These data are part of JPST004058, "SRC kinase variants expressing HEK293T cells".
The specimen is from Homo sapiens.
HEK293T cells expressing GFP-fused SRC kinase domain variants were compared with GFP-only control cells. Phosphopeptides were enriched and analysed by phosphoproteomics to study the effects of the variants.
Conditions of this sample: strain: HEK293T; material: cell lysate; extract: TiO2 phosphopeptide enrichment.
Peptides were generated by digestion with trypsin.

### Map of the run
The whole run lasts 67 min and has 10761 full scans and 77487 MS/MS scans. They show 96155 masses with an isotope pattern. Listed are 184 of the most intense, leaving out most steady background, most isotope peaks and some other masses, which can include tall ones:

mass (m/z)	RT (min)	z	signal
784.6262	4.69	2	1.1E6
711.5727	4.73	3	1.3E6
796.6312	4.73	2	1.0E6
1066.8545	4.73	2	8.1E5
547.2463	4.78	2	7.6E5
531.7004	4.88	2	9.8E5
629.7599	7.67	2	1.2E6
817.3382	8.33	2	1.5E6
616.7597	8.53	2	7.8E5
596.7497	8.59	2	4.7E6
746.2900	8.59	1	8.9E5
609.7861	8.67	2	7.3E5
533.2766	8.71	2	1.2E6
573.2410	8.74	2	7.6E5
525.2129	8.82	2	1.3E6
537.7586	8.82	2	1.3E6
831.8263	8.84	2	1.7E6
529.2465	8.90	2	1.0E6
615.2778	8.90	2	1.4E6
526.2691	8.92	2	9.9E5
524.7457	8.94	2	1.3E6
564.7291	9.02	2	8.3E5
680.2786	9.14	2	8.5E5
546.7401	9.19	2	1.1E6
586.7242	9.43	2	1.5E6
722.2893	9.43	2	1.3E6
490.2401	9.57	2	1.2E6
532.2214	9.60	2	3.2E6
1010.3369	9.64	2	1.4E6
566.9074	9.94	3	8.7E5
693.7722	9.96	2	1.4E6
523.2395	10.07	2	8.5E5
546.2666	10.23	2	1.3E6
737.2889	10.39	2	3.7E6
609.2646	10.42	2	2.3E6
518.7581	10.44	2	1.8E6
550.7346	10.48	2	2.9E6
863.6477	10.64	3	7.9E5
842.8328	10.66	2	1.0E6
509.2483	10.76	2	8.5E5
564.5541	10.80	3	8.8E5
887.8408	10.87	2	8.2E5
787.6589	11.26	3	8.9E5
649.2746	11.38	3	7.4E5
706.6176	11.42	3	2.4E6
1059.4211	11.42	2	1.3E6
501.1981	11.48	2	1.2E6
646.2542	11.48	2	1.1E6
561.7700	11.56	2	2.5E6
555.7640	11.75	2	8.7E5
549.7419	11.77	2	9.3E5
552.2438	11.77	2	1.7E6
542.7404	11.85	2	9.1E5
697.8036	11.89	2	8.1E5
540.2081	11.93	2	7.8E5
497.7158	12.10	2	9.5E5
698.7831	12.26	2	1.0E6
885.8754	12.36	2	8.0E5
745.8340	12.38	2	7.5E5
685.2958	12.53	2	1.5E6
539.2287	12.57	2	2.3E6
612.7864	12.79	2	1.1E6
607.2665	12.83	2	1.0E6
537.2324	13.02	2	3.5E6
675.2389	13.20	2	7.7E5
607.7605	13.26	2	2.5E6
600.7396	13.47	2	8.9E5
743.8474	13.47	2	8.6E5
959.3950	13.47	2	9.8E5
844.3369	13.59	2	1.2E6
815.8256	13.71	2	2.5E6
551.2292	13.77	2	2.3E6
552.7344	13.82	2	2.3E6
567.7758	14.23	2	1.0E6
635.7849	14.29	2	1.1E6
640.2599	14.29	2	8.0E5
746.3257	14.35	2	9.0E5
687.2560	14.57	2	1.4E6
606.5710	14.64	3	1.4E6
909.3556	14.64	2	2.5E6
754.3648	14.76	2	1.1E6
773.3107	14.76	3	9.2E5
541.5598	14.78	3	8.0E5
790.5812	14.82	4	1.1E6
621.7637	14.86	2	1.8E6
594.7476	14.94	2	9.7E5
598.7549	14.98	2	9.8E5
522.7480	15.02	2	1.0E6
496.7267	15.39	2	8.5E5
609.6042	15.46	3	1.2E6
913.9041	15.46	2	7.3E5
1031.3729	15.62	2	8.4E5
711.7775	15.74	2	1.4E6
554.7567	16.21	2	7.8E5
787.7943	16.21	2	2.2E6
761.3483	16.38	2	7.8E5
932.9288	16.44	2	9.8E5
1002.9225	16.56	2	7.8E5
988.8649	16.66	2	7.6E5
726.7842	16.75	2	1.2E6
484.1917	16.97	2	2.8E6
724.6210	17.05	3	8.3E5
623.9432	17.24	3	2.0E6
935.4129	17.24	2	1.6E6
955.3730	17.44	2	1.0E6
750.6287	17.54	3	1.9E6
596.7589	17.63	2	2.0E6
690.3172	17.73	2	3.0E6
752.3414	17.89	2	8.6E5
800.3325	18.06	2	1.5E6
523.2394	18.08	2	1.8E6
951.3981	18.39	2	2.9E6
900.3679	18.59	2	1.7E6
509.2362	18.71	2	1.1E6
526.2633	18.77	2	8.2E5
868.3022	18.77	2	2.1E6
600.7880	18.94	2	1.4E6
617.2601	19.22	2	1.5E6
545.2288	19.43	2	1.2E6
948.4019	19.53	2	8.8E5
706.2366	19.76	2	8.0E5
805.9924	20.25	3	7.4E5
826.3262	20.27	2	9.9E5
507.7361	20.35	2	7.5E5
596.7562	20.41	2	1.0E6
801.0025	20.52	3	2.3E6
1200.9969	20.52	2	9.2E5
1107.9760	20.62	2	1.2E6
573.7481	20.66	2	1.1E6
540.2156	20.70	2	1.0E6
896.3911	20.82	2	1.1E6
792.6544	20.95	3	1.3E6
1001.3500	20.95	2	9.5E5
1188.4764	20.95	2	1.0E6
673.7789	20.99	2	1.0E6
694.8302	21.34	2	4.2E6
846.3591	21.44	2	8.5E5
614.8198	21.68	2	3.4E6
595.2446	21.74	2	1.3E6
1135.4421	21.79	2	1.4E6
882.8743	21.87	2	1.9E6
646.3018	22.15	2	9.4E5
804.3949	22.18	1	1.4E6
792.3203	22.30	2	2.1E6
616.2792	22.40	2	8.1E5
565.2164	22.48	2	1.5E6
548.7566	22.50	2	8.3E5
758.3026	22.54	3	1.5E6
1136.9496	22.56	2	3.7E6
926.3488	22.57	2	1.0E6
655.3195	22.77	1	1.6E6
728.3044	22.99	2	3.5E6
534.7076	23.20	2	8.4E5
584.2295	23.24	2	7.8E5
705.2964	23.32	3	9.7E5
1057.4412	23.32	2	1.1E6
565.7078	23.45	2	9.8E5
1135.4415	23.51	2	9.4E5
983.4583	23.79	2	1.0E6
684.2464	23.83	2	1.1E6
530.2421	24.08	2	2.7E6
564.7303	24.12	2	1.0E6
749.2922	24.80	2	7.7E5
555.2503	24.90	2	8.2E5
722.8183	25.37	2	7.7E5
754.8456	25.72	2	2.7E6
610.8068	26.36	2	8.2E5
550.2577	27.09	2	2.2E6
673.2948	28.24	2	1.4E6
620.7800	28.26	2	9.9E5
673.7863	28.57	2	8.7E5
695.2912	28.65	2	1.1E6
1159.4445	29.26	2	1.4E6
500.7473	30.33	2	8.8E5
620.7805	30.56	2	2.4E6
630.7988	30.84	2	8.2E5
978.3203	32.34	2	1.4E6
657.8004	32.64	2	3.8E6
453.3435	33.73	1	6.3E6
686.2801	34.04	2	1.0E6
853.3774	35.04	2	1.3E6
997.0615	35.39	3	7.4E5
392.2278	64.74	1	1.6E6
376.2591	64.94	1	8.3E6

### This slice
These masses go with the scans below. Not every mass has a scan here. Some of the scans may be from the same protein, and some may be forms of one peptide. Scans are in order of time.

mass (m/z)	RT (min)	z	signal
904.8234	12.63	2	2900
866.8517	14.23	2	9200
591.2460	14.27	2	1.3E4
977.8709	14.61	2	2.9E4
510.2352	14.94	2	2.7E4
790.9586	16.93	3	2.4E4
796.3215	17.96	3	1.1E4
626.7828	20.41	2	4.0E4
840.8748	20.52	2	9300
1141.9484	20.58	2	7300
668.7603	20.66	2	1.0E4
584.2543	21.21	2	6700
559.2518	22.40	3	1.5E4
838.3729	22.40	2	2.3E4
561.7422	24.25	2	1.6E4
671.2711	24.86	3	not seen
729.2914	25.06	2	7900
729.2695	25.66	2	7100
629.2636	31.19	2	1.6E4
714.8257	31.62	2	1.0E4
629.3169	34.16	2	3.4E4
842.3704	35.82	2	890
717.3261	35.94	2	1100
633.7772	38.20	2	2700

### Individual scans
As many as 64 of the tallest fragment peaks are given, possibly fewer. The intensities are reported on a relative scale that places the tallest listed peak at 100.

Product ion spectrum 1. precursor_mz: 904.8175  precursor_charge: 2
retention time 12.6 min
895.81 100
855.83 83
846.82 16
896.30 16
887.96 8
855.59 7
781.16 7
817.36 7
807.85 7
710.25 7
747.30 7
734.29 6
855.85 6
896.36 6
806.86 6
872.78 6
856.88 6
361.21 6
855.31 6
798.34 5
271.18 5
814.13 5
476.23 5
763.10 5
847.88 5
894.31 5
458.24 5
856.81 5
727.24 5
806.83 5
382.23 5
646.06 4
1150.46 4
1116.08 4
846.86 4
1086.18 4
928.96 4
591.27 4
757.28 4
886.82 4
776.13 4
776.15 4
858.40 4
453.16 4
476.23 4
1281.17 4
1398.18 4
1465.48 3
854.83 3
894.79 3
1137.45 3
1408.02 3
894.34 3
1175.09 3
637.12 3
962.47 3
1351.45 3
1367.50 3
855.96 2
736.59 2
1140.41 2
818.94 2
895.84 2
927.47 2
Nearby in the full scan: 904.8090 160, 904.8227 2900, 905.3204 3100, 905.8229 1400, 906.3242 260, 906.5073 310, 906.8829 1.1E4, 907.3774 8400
Peak identities:
y3 361.21
y4 476.23
y5 591.27
b5 710.25
y7 817.36
prec-98^2 855.83
b7-98 894.31
prec-18^2 895.81
prec-17^2 896.30
b12-98 1465.48
Putative peptide: ES[Phospho]RQES[Phospho]DPEDDDVK, probability 0.90
From: Pinin (PNN, Q9H307)

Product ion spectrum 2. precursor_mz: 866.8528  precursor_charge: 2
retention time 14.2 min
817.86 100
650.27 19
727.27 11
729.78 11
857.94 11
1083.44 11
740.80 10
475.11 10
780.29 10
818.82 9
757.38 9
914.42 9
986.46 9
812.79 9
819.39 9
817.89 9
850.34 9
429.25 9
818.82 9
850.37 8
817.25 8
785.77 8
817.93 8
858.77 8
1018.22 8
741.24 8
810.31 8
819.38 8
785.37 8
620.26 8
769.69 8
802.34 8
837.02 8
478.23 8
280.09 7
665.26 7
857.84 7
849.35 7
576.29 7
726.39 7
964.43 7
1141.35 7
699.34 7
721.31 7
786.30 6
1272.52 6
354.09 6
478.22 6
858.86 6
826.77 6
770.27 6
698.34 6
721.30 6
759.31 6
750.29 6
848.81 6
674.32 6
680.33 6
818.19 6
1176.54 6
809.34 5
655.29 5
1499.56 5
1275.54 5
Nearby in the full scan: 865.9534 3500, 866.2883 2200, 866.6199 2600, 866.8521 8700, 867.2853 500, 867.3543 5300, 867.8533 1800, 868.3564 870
Peak identities:
y4 478.22
y6 650.27
y7 721.30
b13^2 750.29
b6 770.27
b7-98 785.37
prec-98^2 817.86
y8 850.34
prec-18^2 857.84
b8-98 914.42
b9 1083.44
b12-98 1272.52
b13 1499.56
Putative peptide: SERTES[Phospho]LEAGDDESK, probability 0.40; alternatively S[Phospho]ERTESLEAGDDESK, probability 0.35; alternatively SERT[Phospho]ESLEAGDDESK, probability 0.20
Same sequence; the site is what is uncertain.
From: a variant or close relative of Zinc finger CCCH domain-containing protein 13 (ZC3H13, Q5T200)

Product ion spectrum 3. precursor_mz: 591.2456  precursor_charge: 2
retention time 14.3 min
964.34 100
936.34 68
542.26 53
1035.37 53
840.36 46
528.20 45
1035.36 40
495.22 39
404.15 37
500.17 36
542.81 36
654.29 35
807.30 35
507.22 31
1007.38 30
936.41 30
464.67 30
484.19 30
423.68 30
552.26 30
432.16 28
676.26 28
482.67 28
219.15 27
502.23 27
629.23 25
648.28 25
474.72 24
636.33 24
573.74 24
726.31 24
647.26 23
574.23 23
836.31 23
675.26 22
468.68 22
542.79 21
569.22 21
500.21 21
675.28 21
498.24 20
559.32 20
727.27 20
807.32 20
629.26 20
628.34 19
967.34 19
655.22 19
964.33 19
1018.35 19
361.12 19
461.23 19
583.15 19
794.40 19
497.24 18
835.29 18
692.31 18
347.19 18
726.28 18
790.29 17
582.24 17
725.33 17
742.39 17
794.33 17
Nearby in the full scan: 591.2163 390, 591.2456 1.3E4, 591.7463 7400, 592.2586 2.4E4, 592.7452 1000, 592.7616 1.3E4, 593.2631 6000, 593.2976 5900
Peak identities:
y3 347.19
internal-C[Carbamidomethyl]EA 361.12
b7^2 482.67
y4 507.22
b4 528.20
prec-98^2 542.26
prec-18^2 582.24
y5 654.29
b5 675.26
y6 725.33
a6 807.30
b6 835.29
a7 936.34
b7 964.34
a8 1007.38
b8-17 1018.35
b8 1035.37
Putative peptide: Y[Phospho]RGAFC[Carbamidomethyl]EAK, probability 0.99
From: AT-rich interactive domain-containing protein 4B (ARID4B, Q4LE39) (or a close relative)

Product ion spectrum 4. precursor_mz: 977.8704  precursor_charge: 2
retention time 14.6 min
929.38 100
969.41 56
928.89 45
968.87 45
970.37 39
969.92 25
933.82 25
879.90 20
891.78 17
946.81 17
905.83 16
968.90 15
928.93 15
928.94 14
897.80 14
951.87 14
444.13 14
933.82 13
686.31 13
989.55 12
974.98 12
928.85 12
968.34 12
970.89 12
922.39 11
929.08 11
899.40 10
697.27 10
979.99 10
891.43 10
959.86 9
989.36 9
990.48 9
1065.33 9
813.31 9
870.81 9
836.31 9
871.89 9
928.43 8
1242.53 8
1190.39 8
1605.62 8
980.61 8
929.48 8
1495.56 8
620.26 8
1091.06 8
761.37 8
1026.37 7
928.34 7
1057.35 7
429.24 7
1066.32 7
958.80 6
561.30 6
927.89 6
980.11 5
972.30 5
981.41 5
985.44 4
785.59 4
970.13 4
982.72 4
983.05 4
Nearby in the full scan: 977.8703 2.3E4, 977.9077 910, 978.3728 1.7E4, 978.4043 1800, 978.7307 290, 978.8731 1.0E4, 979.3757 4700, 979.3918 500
Peak identities:
y5 561.30
y7 761.37
prec-98^2 928.89
prec-18^2 968.87
b9 1065.33
b14-98 1495.56
Putative peptide: S[Phospho]KGDS[Phospho]DISDEEAAQQSK, probability 0.50; alternatively S[Phospho]KGDSDIS[Phospho]DEEAAQQSK, probability 0.35; alternatively SKGDS[Phospho]DIS[Phospho]DEEAAQQSK, probability 0.05
Same sequence; the site is what is uncertain.
From: Zinc finger CCCH domain-containing protein 13 (ZC3H13, Q5T200)

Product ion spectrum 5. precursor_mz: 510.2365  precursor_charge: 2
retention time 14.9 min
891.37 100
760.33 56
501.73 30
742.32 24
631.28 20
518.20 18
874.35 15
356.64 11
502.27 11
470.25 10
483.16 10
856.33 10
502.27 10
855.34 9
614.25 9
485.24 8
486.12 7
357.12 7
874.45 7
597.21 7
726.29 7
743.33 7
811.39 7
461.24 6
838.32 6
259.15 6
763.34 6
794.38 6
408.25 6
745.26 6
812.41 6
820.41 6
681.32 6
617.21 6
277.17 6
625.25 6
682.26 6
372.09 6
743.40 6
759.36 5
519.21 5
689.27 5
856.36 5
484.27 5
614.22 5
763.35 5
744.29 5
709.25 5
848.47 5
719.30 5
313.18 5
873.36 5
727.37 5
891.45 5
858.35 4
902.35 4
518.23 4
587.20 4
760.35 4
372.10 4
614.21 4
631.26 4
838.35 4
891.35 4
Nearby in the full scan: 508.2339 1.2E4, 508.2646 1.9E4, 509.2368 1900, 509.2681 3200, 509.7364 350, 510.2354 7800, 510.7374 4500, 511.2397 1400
Peak identities:
internal-IY[Phospho] 357.12
internal-Y[Phospho]Q 372.09
prec-98^2 461.24
b4-17 485.24
prec-17^2 501.73
b4 502.27
y3 518.20
internal-EIY[Phospho]Q 614.22
y4-17 614.25
y4 631.28
y5-18 742.32
y5 760.33
b6-18 855.34
b6-17 856.33
b6 873.36
y6-17 874.35
y6 891.37
Putative peptide: KMEIY[Phospho]QK, probability 0.99
From: CDK-activating kinase assembly factor MAT1 (MNAT1, P51948)

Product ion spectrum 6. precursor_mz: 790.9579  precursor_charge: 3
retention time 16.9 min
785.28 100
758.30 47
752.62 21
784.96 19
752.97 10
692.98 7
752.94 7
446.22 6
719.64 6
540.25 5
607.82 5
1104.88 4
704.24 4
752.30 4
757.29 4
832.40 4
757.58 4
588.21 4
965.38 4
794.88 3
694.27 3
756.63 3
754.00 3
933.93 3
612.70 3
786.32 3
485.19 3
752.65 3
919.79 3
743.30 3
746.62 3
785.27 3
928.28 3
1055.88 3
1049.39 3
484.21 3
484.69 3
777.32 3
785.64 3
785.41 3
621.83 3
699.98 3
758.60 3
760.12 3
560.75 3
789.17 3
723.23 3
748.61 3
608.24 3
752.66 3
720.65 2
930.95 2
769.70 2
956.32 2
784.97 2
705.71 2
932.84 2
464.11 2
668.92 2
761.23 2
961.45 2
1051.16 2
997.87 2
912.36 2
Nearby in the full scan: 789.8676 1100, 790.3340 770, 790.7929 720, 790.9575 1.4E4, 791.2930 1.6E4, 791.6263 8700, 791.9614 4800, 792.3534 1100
Peak identities:
y4 446.22
b5-98 540.25
b11^2 705.71
prec-98^3 758.30
b12-18^2 761.23
prec-18^3 784.96
prec-17^3 785.28
y8 832.40
y9 961.45
Putative peptide: QRGS[Phospho]ETGS[Phospho]ET[Phospho]HESDLAPSDK, probability 0.20; alternatively QRGS[Phospho]ET[Phospho]GS[Phospho]ETHESDLAPSDK, probability 0.15; alternatively QRGS[Phospho]ET[Phospho]GSET[Phospho]HESDLAPSDK, probability 0.10
Same sequence; the site is what is uncertain.
From: Protein PRRC2A (PRRC2A, P48634), if the peptide is right

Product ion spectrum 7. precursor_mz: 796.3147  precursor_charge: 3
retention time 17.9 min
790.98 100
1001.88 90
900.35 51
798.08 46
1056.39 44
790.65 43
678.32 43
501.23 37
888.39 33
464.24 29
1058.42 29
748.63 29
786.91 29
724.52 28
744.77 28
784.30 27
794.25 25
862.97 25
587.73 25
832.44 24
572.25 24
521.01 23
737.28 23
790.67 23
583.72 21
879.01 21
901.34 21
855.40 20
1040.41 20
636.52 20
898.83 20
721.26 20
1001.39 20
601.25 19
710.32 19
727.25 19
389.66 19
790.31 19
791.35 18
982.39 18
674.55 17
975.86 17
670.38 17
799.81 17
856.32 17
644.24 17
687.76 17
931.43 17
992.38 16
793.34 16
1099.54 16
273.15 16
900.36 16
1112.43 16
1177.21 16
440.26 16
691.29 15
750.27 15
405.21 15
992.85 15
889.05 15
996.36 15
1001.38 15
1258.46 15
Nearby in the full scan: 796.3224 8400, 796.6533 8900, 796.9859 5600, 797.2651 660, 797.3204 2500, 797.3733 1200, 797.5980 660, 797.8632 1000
Peak identities:
y3 405.21
b5 501.23
y9^2 644.24
y5 678.32
y10^2 687.76
y11^2 744.77
prec-18^3 790.31
prec-17^3 790.65
prec-17^3 iso1 790.98
y6 793.34
b16^2 898.83
y14^2 900.35
y16-18^2 992.38
y16-17^2 992.85
y16^2 1001.38
b18^2 1056.39
Putative peptide: GSQIDSHSSNSNY[Phospho]HDSWETR, probability 0.98
From: Zinc finger CCCH domain-containing protein 13 (ZC3H13, Q5T200)

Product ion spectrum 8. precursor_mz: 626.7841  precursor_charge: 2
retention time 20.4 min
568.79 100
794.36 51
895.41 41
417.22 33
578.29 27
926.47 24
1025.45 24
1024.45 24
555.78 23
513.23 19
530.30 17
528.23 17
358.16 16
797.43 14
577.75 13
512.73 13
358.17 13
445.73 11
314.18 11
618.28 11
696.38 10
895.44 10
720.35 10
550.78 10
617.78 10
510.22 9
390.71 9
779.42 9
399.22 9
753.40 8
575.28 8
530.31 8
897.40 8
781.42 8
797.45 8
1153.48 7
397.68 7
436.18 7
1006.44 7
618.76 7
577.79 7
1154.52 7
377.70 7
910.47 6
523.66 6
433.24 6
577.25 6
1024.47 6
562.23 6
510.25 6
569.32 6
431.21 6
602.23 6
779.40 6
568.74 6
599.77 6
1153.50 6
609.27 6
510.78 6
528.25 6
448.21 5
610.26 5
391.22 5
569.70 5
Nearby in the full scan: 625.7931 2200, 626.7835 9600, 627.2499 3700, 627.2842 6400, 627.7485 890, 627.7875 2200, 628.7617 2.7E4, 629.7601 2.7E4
Peak identities:
y6^2 314.18
b3 358.16
y7^2 397.68
y8-98^2 399.22
y4 417.22
y8^2 448.21
y9^2 512.73
b5-98 528.23
y10-98^2 528.25
y5 530.30
y10-17^2 568.74
y10^2 577.25
prec-98^2 577.79
prec-18^2 617.78
prec-18^2 iso1 618.28
y7-98 696.38
y7 794.36
y8-98 797.43
y8 895.41
y9-98 926.47
y9-18 1006.44
y9 1024.45
y9 iso1 1025.45
y10 1153.48
Putative peptide: VEETS[Phospho]PLGNAR, probability 0.99
From: NK-tumor recognition protein (NKTR, P30414)

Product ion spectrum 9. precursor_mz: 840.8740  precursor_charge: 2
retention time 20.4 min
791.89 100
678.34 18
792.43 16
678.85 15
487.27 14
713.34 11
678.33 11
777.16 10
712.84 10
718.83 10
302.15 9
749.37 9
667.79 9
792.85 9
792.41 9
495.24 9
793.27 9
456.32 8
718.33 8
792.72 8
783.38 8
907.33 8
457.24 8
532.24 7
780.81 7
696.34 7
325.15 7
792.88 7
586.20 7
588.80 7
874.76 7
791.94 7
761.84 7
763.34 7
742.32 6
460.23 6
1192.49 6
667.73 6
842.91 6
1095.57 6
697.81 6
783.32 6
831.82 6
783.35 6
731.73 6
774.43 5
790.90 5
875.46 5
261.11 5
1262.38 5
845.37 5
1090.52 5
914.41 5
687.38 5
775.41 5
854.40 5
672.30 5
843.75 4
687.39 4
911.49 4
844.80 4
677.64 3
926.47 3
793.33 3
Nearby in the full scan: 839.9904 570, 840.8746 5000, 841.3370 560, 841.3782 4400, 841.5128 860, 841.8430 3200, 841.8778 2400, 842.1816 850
Peak identities:
b4-18 325.15
y4 487.27
b5 586.20
y6 687.38
y12^2 718.33
y12^2 iso1 718.83
y13^2 761.84
y7 774.43
prec-98^2 791.89
b8 907.33
y8 911.49
y10 1095.57
Putative peptide: SASPY[Phospho]PSHSLSSPQR, probability 0.50; alternatively SAS[Phospho]PYPSHSLSSPQR, probability 0.35
Same sequence; the site is what is uncertain.
From: Zinc finger CCCH domain-containing protein 13 (ZC3H13, Q5T200)

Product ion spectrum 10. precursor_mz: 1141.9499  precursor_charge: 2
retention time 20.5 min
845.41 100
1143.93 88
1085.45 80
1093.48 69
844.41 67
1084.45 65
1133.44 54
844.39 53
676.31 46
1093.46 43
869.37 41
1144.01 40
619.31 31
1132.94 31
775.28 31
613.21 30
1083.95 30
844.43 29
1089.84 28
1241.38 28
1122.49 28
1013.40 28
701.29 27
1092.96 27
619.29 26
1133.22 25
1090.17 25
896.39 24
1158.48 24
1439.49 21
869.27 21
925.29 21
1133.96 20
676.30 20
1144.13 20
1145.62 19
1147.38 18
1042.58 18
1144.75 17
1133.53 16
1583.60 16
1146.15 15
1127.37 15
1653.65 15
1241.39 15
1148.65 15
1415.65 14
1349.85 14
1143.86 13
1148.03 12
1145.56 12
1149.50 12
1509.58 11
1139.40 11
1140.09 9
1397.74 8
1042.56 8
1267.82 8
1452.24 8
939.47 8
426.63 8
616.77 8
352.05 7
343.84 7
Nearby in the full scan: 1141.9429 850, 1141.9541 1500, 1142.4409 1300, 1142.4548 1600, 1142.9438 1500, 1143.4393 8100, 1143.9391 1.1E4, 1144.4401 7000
Peak identities:
b6-17 613.21
y5 619.29
y6 676.31
y8 844.41
y19^2 1013.40
prec-98^2 1092.96
prec-98^2 iso1 1093.46
prec-18^2 1132.94
prec-17^2 1133.44
b11 1241.38
b13 1439.49
y15 1653.65
Putative peptide: QEEGADAS[Phospho]EEDPTPAGEEDVK, probability 0.65; alternatively QEEGADASEEDPT[Phospho]PAGEEDVK, probability 0.25
Same sequence; the site is what is uncertain.
From: Glutamate-rich protein 1 (ERICH1, Q86X53)

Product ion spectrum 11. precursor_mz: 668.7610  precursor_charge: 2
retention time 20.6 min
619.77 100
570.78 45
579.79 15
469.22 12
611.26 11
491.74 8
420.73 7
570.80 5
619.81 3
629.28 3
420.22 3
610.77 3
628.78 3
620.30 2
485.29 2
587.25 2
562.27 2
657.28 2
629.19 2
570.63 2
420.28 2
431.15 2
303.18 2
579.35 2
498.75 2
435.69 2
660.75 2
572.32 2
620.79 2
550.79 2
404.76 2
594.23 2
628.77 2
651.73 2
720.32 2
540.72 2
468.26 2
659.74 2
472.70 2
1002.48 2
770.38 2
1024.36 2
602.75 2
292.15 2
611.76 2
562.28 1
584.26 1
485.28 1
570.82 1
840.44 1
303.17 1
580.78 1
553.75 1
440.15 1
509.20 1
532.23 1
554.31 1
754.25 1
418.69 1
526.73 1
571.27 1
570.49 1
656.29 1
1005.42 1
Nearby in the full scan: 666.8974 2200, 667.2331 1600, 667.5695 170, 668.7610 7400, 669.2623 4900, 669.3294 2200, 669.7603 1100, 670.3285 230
Peak identities:
y2 303.18
b3 431.15
y7-98^2 469.22
y4-98 485.28
y7-18^2 509.20
y8-98^2 526.73
b4 587.25
prec-98^2 619.77
b5-98 656.29
prec-18^2 659.74
b5 754.25
Putative peptide: WDERS[Phospho]LS[Phospho]QR, probability 0.99
From: NK-tumor recognition protein (NKTR, P30414)

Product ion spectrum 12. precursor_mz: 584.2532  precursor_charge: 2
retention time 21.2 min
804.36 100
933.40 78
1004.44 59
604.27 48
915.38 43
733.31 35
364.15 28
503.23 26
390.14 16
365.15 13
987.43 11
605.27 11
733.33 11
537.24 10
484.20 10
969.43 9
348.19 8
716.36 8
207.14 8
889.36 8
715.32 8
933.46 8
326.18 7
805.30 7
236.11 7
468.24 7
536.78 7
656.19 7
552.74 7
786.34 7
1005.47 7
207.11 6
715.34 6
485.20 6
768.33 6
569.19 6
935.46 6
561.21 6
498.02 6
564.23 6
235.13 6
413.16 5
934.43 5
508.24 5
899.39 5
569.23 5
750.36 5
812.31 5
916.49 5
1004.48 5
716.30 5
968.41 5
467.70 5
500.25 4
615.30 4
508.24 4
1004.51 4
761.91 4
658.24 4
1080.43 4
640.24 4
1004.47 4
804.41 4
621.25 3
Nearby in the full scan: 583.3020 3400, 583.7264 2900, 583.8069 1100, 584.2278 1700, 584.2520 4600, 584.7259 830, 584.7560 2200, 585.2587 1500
Peak identities:
b3 364.15
y2 390.14
y3 503.23
b5 564.23
y4 604.27
y5-18 715.32
y5-17 716.30
y5 733.31
y6-18 786.34
y6 804.36
y7-18 915.38
y7 933.40
y8 1004.44
Putative peptide: YAEAETLY[Phospho]K, probability 0.99
From: Kinesin light chain 4 (KLC4, Q9NSK0)

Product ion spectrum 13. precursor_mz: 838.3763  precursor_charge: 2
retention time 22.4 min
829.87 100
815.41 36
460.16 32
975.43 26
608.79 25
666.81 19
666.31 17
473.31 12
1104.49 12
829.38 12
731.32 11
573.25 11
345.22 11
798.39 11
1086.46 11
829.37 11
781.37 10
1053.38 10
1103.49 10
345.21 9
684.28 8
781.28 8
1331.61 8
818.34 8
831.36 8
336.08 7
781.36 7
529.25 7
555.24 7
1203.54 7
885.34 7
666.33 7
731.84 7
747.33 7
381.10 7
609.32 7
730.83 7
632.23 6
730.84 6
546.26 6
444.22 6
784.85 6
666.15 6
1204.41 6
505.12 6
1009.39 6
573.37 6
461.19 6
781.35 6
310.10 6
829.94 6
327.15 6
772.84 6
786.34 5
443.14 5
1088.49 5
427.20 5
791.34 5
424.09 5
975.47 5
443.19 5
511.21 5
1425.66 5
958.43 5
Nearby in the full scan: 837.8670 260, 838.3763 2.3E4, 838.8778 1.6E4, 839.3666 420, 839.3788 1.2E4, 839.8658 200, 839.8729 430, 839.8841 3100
Peak identities:
y3 345.21
b4-17 443.14
b4 460.16
y4 473.31
b5-18 555.24
b5 573.25
y9^2 608.79
y10^2 666.31
y10^2 iso1 666.81
b6-17 684.28
y11^2 730.83
y12-17^2 772.84
y12^2 781.35
y6-17 798.39
y6 815.41
prec-18^2 829.37
prec-17^2 829.87
y7-17 958.43
y7 975.43
y8-17 1086.46
y8 1103.49
y8 iso1 1104.49
y10 1331.61
Putative peptide: NTEDLQC[Carbamidomethyl]Y[Phospho]VKPTK, probability 0.99
From: Protein Jade-3 (JADE3, Q92613)

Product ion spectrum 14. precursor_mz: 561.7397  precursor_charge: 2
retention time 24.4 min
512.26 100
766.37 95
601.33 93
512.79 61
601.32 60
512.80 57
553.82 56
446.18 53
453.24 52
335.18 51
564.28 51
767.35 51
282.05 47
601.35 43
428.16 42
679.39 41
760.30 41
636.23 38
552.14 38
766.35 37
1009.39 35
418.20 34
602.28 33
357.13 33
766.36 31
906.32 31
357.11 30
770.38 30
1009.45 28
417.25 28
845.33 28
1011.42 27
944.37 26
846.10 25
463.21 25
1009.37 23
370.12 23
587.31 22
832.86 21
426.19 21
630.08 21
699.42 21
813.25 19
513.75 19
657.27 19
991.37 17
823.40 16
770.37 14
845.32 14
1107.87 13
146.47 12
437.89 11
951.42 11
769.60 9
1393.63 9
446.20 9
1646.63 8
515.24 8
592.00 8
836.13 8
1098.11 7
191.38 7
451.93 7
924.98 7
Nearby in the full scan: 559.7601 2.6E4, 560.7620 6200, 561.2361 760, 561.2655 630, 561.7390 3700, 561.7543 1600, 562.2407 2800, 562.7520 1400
Peak identities:
y3 335.18
b3 428.16
y5 564.28
y7 766.36
b7 845.32
y8-18 991.37
y8 1009.39
Putative peptide: LY[Phospho]AMQTGMK, probability 0.90
From: Vacuolar protein sorting-associated protein VTA1 homolog (VTA1, Q9NP79)

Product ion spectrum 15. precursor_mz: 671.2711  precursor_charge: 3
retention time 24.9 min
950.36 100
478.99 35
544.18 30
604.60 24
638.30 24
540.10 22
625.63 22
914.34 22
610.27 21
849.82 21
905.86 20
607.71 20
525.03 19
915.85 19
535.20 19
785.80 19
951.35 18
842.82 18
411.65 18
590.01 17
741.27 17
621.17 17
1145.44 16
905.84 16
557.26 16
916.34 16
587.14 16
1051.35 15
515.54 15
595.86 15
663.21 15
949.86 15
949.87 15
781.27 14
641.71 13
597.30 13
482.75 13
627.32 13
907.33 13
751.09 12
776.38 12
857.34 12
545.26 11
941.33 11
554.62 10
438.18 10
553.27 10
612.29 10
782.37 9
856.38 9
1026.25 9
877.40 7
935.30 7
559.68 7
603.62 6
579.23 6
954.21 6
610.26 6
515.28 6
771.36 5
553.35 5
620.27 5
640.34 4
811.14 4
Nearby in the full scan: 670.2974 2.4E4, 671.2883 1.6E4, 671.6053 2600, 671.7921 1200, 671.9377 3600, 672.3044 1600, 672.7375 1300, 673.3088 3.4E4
Peak identities:
y3 438.18
y11-18^2 741.27
y13^2 849.82
y14^2 914.34
y15^2 949.86
Putative peptide: LAEQAERY[Phospho]DDMATC[Carbamidomethyl]MK, probability 0.90
From: 14-3-3 protein theta (YWHAQ, P27348)

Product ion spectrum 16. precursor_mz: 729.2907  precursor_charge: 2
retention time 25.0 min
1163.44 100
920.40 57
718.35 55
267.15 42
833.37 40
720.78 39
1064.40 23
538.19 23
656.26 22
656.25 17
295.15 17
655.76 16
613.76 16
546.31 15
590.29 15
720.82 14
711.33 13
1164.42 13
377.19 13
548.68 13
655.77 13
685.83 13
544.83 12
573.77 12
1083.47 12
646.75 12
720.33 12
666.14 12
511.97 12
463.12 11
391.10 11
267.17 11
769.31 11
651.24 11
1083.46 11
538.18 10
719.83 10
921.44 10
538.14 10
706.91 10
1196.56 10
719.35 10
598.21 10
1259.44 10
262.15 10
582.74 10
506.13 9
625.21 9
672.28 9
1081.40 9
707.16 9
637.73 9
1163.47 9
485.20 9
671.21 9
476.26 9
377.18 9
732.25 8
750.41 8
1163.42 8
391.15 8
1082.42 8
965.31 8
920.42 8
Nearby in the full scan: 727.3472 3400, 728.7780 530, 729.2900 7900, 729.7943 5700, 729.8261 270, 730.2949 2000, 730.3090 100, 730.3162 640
Peak identities:
y2 262.15
a2 267.15
y3 377.18
b3 538.18
y5 590.29
b4 625.21
y10-18^2 646.75
y10^2 655.76
y10^2 iso1 656.25
y10^2 iso1 656.26
y6 718.35
prec-17^2 720.78
y7 833.37
y8 920.40
b7-17 965.31
b8-17 1064.40
b8 1081.40
y9 1163.44
Putative peptide: FFY[Phospho]SDQNVDSR, probability 0.99
From: Talin-1 (TLN1, Q9Y490) (or a close relative)

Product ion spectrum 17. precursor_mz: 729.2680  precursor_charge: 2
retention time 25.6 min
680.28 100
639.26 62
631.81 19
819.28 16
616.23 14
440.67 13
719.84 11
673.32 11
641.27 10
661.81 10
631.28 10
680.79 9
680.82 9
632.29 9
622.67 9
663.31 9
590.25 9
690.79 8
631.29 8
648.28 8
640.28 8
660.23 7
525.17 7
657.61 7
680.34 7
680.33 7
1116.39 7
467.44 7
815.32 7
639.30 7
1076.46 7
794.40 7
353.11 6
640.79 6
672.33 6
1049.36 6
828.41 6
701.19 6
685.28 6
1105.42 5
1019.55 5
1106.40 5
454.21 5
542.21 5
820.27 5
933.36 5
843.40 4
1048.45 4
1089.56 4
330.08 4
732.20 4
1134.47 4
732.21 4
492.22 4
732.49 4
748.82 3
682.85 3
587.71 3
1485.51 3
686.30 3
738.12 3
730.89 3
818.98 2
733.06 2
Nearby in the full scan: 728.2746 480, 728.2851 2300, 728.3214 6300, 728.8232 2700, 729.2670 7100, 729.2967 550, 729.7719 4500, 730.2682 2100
Peak identities:
b5 525.17
y4 542.21
y10-98^2 587.71
b6-98 590.25
y11-98^2 616.23
y5 639.26
y6-98 672.33
prec-98^2 680.28
b7 819.28
y7 933.36
y9 1105.42
b10-98 1116.39
Putative peptide: KGS[Phospho]GDYMPMS[Phospho]PK, probability 0.98
From: Insulin receptor substrate 1 (IRS1, P35568)

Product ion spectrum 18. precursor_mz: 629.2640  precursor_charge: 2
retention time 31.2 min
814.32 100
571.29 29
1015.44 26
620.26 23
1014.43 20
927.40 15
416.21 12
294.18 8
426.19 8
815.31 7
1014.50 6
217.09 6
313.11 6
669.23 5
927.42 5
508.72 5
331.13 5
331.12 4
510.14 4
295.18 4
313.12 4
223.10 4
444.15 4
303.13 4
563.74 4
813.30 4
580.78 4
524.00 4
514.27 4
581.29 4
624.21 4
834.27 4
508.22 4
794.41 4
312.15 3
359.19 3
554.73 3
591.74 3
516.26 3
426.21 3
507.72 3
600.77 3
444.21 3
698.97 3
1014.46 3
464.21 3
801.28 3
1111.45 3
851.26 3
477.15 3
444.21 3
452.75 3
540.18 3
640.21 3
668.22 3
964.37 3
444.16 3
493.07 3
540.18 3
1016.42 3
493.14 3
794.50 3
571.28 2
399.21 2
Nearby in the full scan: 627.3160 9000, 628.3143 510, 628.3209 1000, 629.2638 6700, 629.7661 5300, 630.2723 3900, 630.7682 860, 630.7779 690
Peak identities:
y2 294.18
a4 303.13
b4-18 313.11
b4 331.13
a5 416.21
b5-18 426.19
internal-SIY[Phospho] 444.15
b5 444.21
y7^2 464.21
y8^2 507.72
y8^2 iso1 508.22
y4 514.27
y9-17^2 563.74
y5 571.29
y10-18^2 591.74
prec-18^2 620.26
b6-18 669.23
b8 801.28
y6 814.32
y7 927.40
y8 1014.43
Putative peptide: GGESIY[Phospho]GGYFK, probability 0.99
From: NK-tumor recognition protein (NKTR, P30414)

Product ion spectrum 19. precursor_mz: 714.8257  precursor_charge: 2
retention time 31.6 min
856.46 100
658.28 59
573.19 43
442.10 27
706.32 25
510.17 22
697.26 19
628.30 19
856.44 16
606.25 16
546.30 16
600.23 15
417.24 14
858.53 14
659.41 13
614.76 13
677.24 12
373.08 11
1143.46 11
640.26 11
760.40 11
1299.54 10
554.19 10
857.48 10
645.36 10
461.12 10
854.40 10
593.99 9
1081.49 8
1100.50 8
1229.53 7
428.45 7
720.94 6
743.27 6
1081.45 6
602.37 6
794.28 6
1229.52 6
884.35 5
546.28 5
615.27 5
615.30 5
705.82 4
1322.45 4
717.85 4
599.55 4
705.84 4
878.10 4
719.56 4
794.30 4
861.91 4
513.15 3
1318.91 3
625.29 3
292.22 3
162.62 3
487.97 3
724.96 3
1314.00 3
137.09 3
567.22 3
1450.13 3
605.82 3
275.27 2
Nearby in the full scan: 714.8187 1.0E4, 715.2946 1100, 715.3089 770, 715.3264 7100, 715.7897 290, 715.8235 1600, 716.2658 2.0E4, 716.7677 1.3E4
Peak identities:
internal-EY[Phospho] 373.08
y3 417.24
y4 546.28
b4 573.19
y9-17^2 606.25
y9^2 614.76
y5 645.36
y10^2 658.28
prec-18^2 705.82
prec-17^2 706.32
y7 856.46
y8-18 1081.49
Putative peptide: LSEY[Phospho]PNVEELR, probability 0.95
From: Rho guanine nucleotide exchange factor 12 (ARHGEF12, Q9NZN5)

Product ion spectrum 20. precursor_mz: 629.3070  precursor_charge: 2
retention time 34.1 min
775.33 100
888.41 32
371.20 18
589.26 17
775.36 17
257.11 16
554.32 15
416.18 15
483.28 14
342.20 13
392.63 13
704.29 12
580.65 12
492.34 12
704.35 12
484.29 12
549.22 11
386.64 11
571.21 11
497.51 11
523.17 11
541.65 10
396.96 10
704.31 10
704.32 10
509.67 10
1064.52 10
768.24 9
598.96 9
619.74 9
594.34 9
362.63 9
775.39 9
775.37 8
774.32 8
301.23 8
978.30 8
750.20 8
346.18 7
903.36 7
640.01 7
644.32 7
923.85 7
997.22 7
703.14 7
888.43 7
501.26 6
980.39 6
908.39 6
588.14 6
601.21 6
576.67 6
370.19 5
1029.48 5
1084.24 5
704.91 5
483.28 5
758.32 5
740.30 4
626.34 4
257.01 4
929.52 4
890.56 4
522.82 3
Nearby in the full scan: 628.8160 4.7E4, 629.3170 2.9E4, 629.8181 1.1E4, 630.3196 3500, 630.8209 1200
Peak identities: no ion series assigned
Putative peptide: unassigned

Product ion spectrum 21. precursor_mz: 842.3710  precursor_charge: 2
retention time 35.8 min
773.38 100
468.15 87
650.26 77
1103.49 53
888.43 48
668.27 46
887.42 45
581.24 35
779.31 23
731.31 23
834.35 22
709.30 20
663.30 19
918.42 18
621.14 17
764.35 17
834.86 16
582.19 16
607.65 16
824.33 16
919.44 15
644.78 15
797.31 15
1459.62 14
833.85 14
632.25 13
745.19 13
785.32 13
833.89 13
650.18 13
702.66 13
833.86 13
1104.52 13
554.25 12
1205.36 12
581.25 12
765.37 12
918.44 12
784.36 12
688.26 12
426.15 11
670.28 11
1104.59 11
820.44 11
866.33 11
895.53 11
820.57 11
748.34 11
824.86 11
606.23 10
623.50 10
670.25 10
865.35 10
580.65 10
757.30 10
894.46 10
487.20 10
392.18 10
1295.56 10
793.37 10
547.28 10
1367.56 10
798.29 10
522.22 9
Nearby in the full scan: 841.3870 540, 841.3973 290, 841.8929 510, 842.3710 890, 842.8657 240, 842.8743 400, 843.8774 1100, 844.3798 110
Peak identities:
b3 468.15
y5 547.28
b4 581.24
b5-18 650.26
b5 668.27
y7 773.38
b6-18 779.31
prec-98^2 793.37
b6 797.31
prec-17^2 833.85
prec-17^2 iso1 834.35
y8 887.42
y8 iso1 888.43
y10 1103.49
b11 1367.56
y12 1459.62
Putative peptide: [Gln->pyro-Glu]-QIY[Phospho]LSENPEETAAR, probability 0.99
From: DCC-interacting protein 13-alpha (APPL1, Q9UKG1)

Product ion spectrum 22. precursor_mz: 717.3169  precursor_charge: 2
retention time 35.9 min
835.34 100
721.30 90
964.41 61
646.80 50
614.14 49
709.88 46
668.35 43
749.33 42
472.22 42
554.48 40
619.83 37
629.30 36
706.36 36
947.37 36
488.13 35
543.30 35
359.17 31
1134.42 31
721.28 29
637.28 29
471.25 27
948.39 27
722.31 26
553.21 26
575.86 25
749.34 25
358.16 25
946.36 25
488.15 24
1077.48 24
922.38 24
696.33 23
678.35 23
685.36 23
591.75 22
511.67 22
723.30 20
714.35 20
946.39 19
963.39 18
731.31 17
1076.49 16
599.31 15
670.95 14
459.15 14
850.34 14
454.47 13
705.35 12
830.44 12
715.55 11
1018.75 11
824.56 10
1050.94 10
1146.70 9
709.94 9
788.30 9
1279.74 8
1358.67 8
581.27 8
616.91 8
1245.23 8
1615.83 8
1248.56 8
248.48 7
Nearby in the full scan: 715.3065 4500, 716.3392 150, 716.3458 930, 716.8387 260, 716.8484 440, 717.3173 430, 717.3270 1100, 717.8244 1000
Peak identities:
b3 358.16
b4 471.25
b5 599.31
prec-98^2 668.35
b6-17 696.33
y5 721.30
y6 835.34
y7-17 946.36
y7 963.39
y8 1076.49
Putative peptide: EDLLQNPY[Phospho]FSK, probability 0.85
From: HAUS augmin-like complex subunit 4 (HAUS4, Q9H6D7)

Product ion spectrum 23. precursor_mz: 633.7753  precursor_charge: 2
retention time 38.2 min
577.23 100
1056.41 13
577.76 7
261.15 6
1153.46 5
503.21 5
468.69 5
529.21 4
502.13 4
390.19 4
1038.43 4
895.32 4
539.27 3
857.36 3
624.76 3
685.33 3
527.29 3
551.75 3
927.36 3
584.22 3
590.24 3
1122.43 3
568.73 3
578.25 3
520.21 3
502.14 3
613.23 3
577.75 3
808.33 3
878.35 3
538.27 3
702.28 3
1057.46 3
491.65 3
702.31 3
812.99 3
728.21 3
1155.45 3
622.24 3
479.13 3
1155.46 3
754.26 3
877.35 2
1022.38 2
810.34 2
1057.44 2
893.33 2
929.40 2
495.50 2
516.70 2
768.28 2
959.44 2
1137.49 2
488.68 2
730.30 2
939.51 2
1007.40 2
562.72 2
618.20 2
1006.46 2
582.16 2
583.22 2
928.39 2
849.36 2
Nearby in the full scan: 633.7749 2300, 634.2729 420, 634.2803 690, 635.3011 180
Peak identities:
y2 261.15
y3 390.19
y8^2 577.23
b4 583.22
prec-18^2 624.76
a6 849.36
b6 877.35
b6 iso1 878.35
y6 927.36
y7 1056.41
y8 1153.46
Putative peptide: LPEY[Phospho]FFENK, probability 0.99
From: Fanconi anemia group D2 protein (FANCD2, Q9BXW9)

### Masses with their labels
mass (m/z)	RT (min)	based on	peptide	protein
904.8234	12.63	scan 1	ES[Phospho]RQES[Phospho]DPEDDDVK	PNN
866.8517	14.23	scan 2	SERTES[Phospho]LEAGDDESK (site uncertain)	a variant or close relative of ZC3H13
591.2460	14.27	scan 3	Y[Phospho]RGAFC[Carbamidomethyl]EAK	ARID4B (or a close relative)
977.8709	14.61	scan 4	S[Phospho]KGDS[Phospho]DISDEEAAQQSK (site uncertain)	ZC3H13
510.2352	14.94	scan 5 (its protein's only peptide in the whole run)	KMEIY[Phospho]QK	MNAT1 (rests on one peptide)
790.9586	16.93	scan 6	QRGS[Phospho]ETGS[Phospho]ET[Phospho]HESDLAPSDK (only a guess)	PRRC2A, if the peptide is right
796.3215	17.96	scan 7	GSQIDSHSSNSNY[Phospho]HDSWETR	ZC3H13
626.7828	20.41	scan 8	VEETS[Phospho]PLGNAR	NKTR
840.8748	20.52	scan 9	SASPY[Phospho]PSHSLSSPQR (site uncertain)	ZC3H13
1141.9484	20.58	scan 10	QEEGADAS[Phospho]EEDPTPAGEEDVK (site uncertain)	ERICH1
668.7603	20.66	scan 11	WDERS[Phospho]LS[Phospho]QR	NKTR
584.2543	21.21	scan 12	YAEAETLY[Phospho]K	KLC4
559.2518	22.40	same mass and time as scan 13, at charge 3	NTEDLQC[Carbamidomethyl]Y[Phospho]VKPTK	JADE3
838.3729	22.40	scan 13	NTEDLQC[Carbamidomethyl]Y[Phospho]VKPTK	JADE3
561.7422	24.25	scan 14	LY[Phospho]AMQTGMK	VTA1
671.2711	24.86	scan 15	LAEQAERY[Phospho]DDMATC[Carbamidomethyl]MK	YWHAQ
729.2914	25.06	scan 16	FFY[Phospho]SDQNVDSR	TLN1 (or a close relative)
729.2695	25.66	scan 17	KGS[Phospho]GDYMPMS[Phospho]PK	IRS1
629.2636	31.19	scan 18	GGESIY[Phospho]GGYFK	NKTR
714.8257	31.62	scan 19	LSEY[Phospho]PNVEELR	ARHGEF12
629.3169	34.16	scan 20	not assigned	-
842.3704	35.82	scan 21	[Gln->pyro-Glu]-QIY[Phospho]LSENPEETAAR	APPL1
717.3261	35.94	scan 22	EDLLQNPY[Phospho]FSK	HAUS4
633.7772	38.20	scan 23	LPEY[Phospho]FFENK	FANCD2

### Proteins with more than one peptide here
- Scans 2, 4, 7 and 9: 4 peptides of Zinc finger CCCH domain-containing protein 13 (ZC3H13, Q5T200) or of its close relatives.
- Scans 8, 11 and 18: 3 peptides of NK-tumor recognition protein (NKTR, P30414). These scans cover residues 85-95, 397-405 and 1142-1152 of its 1462 residues.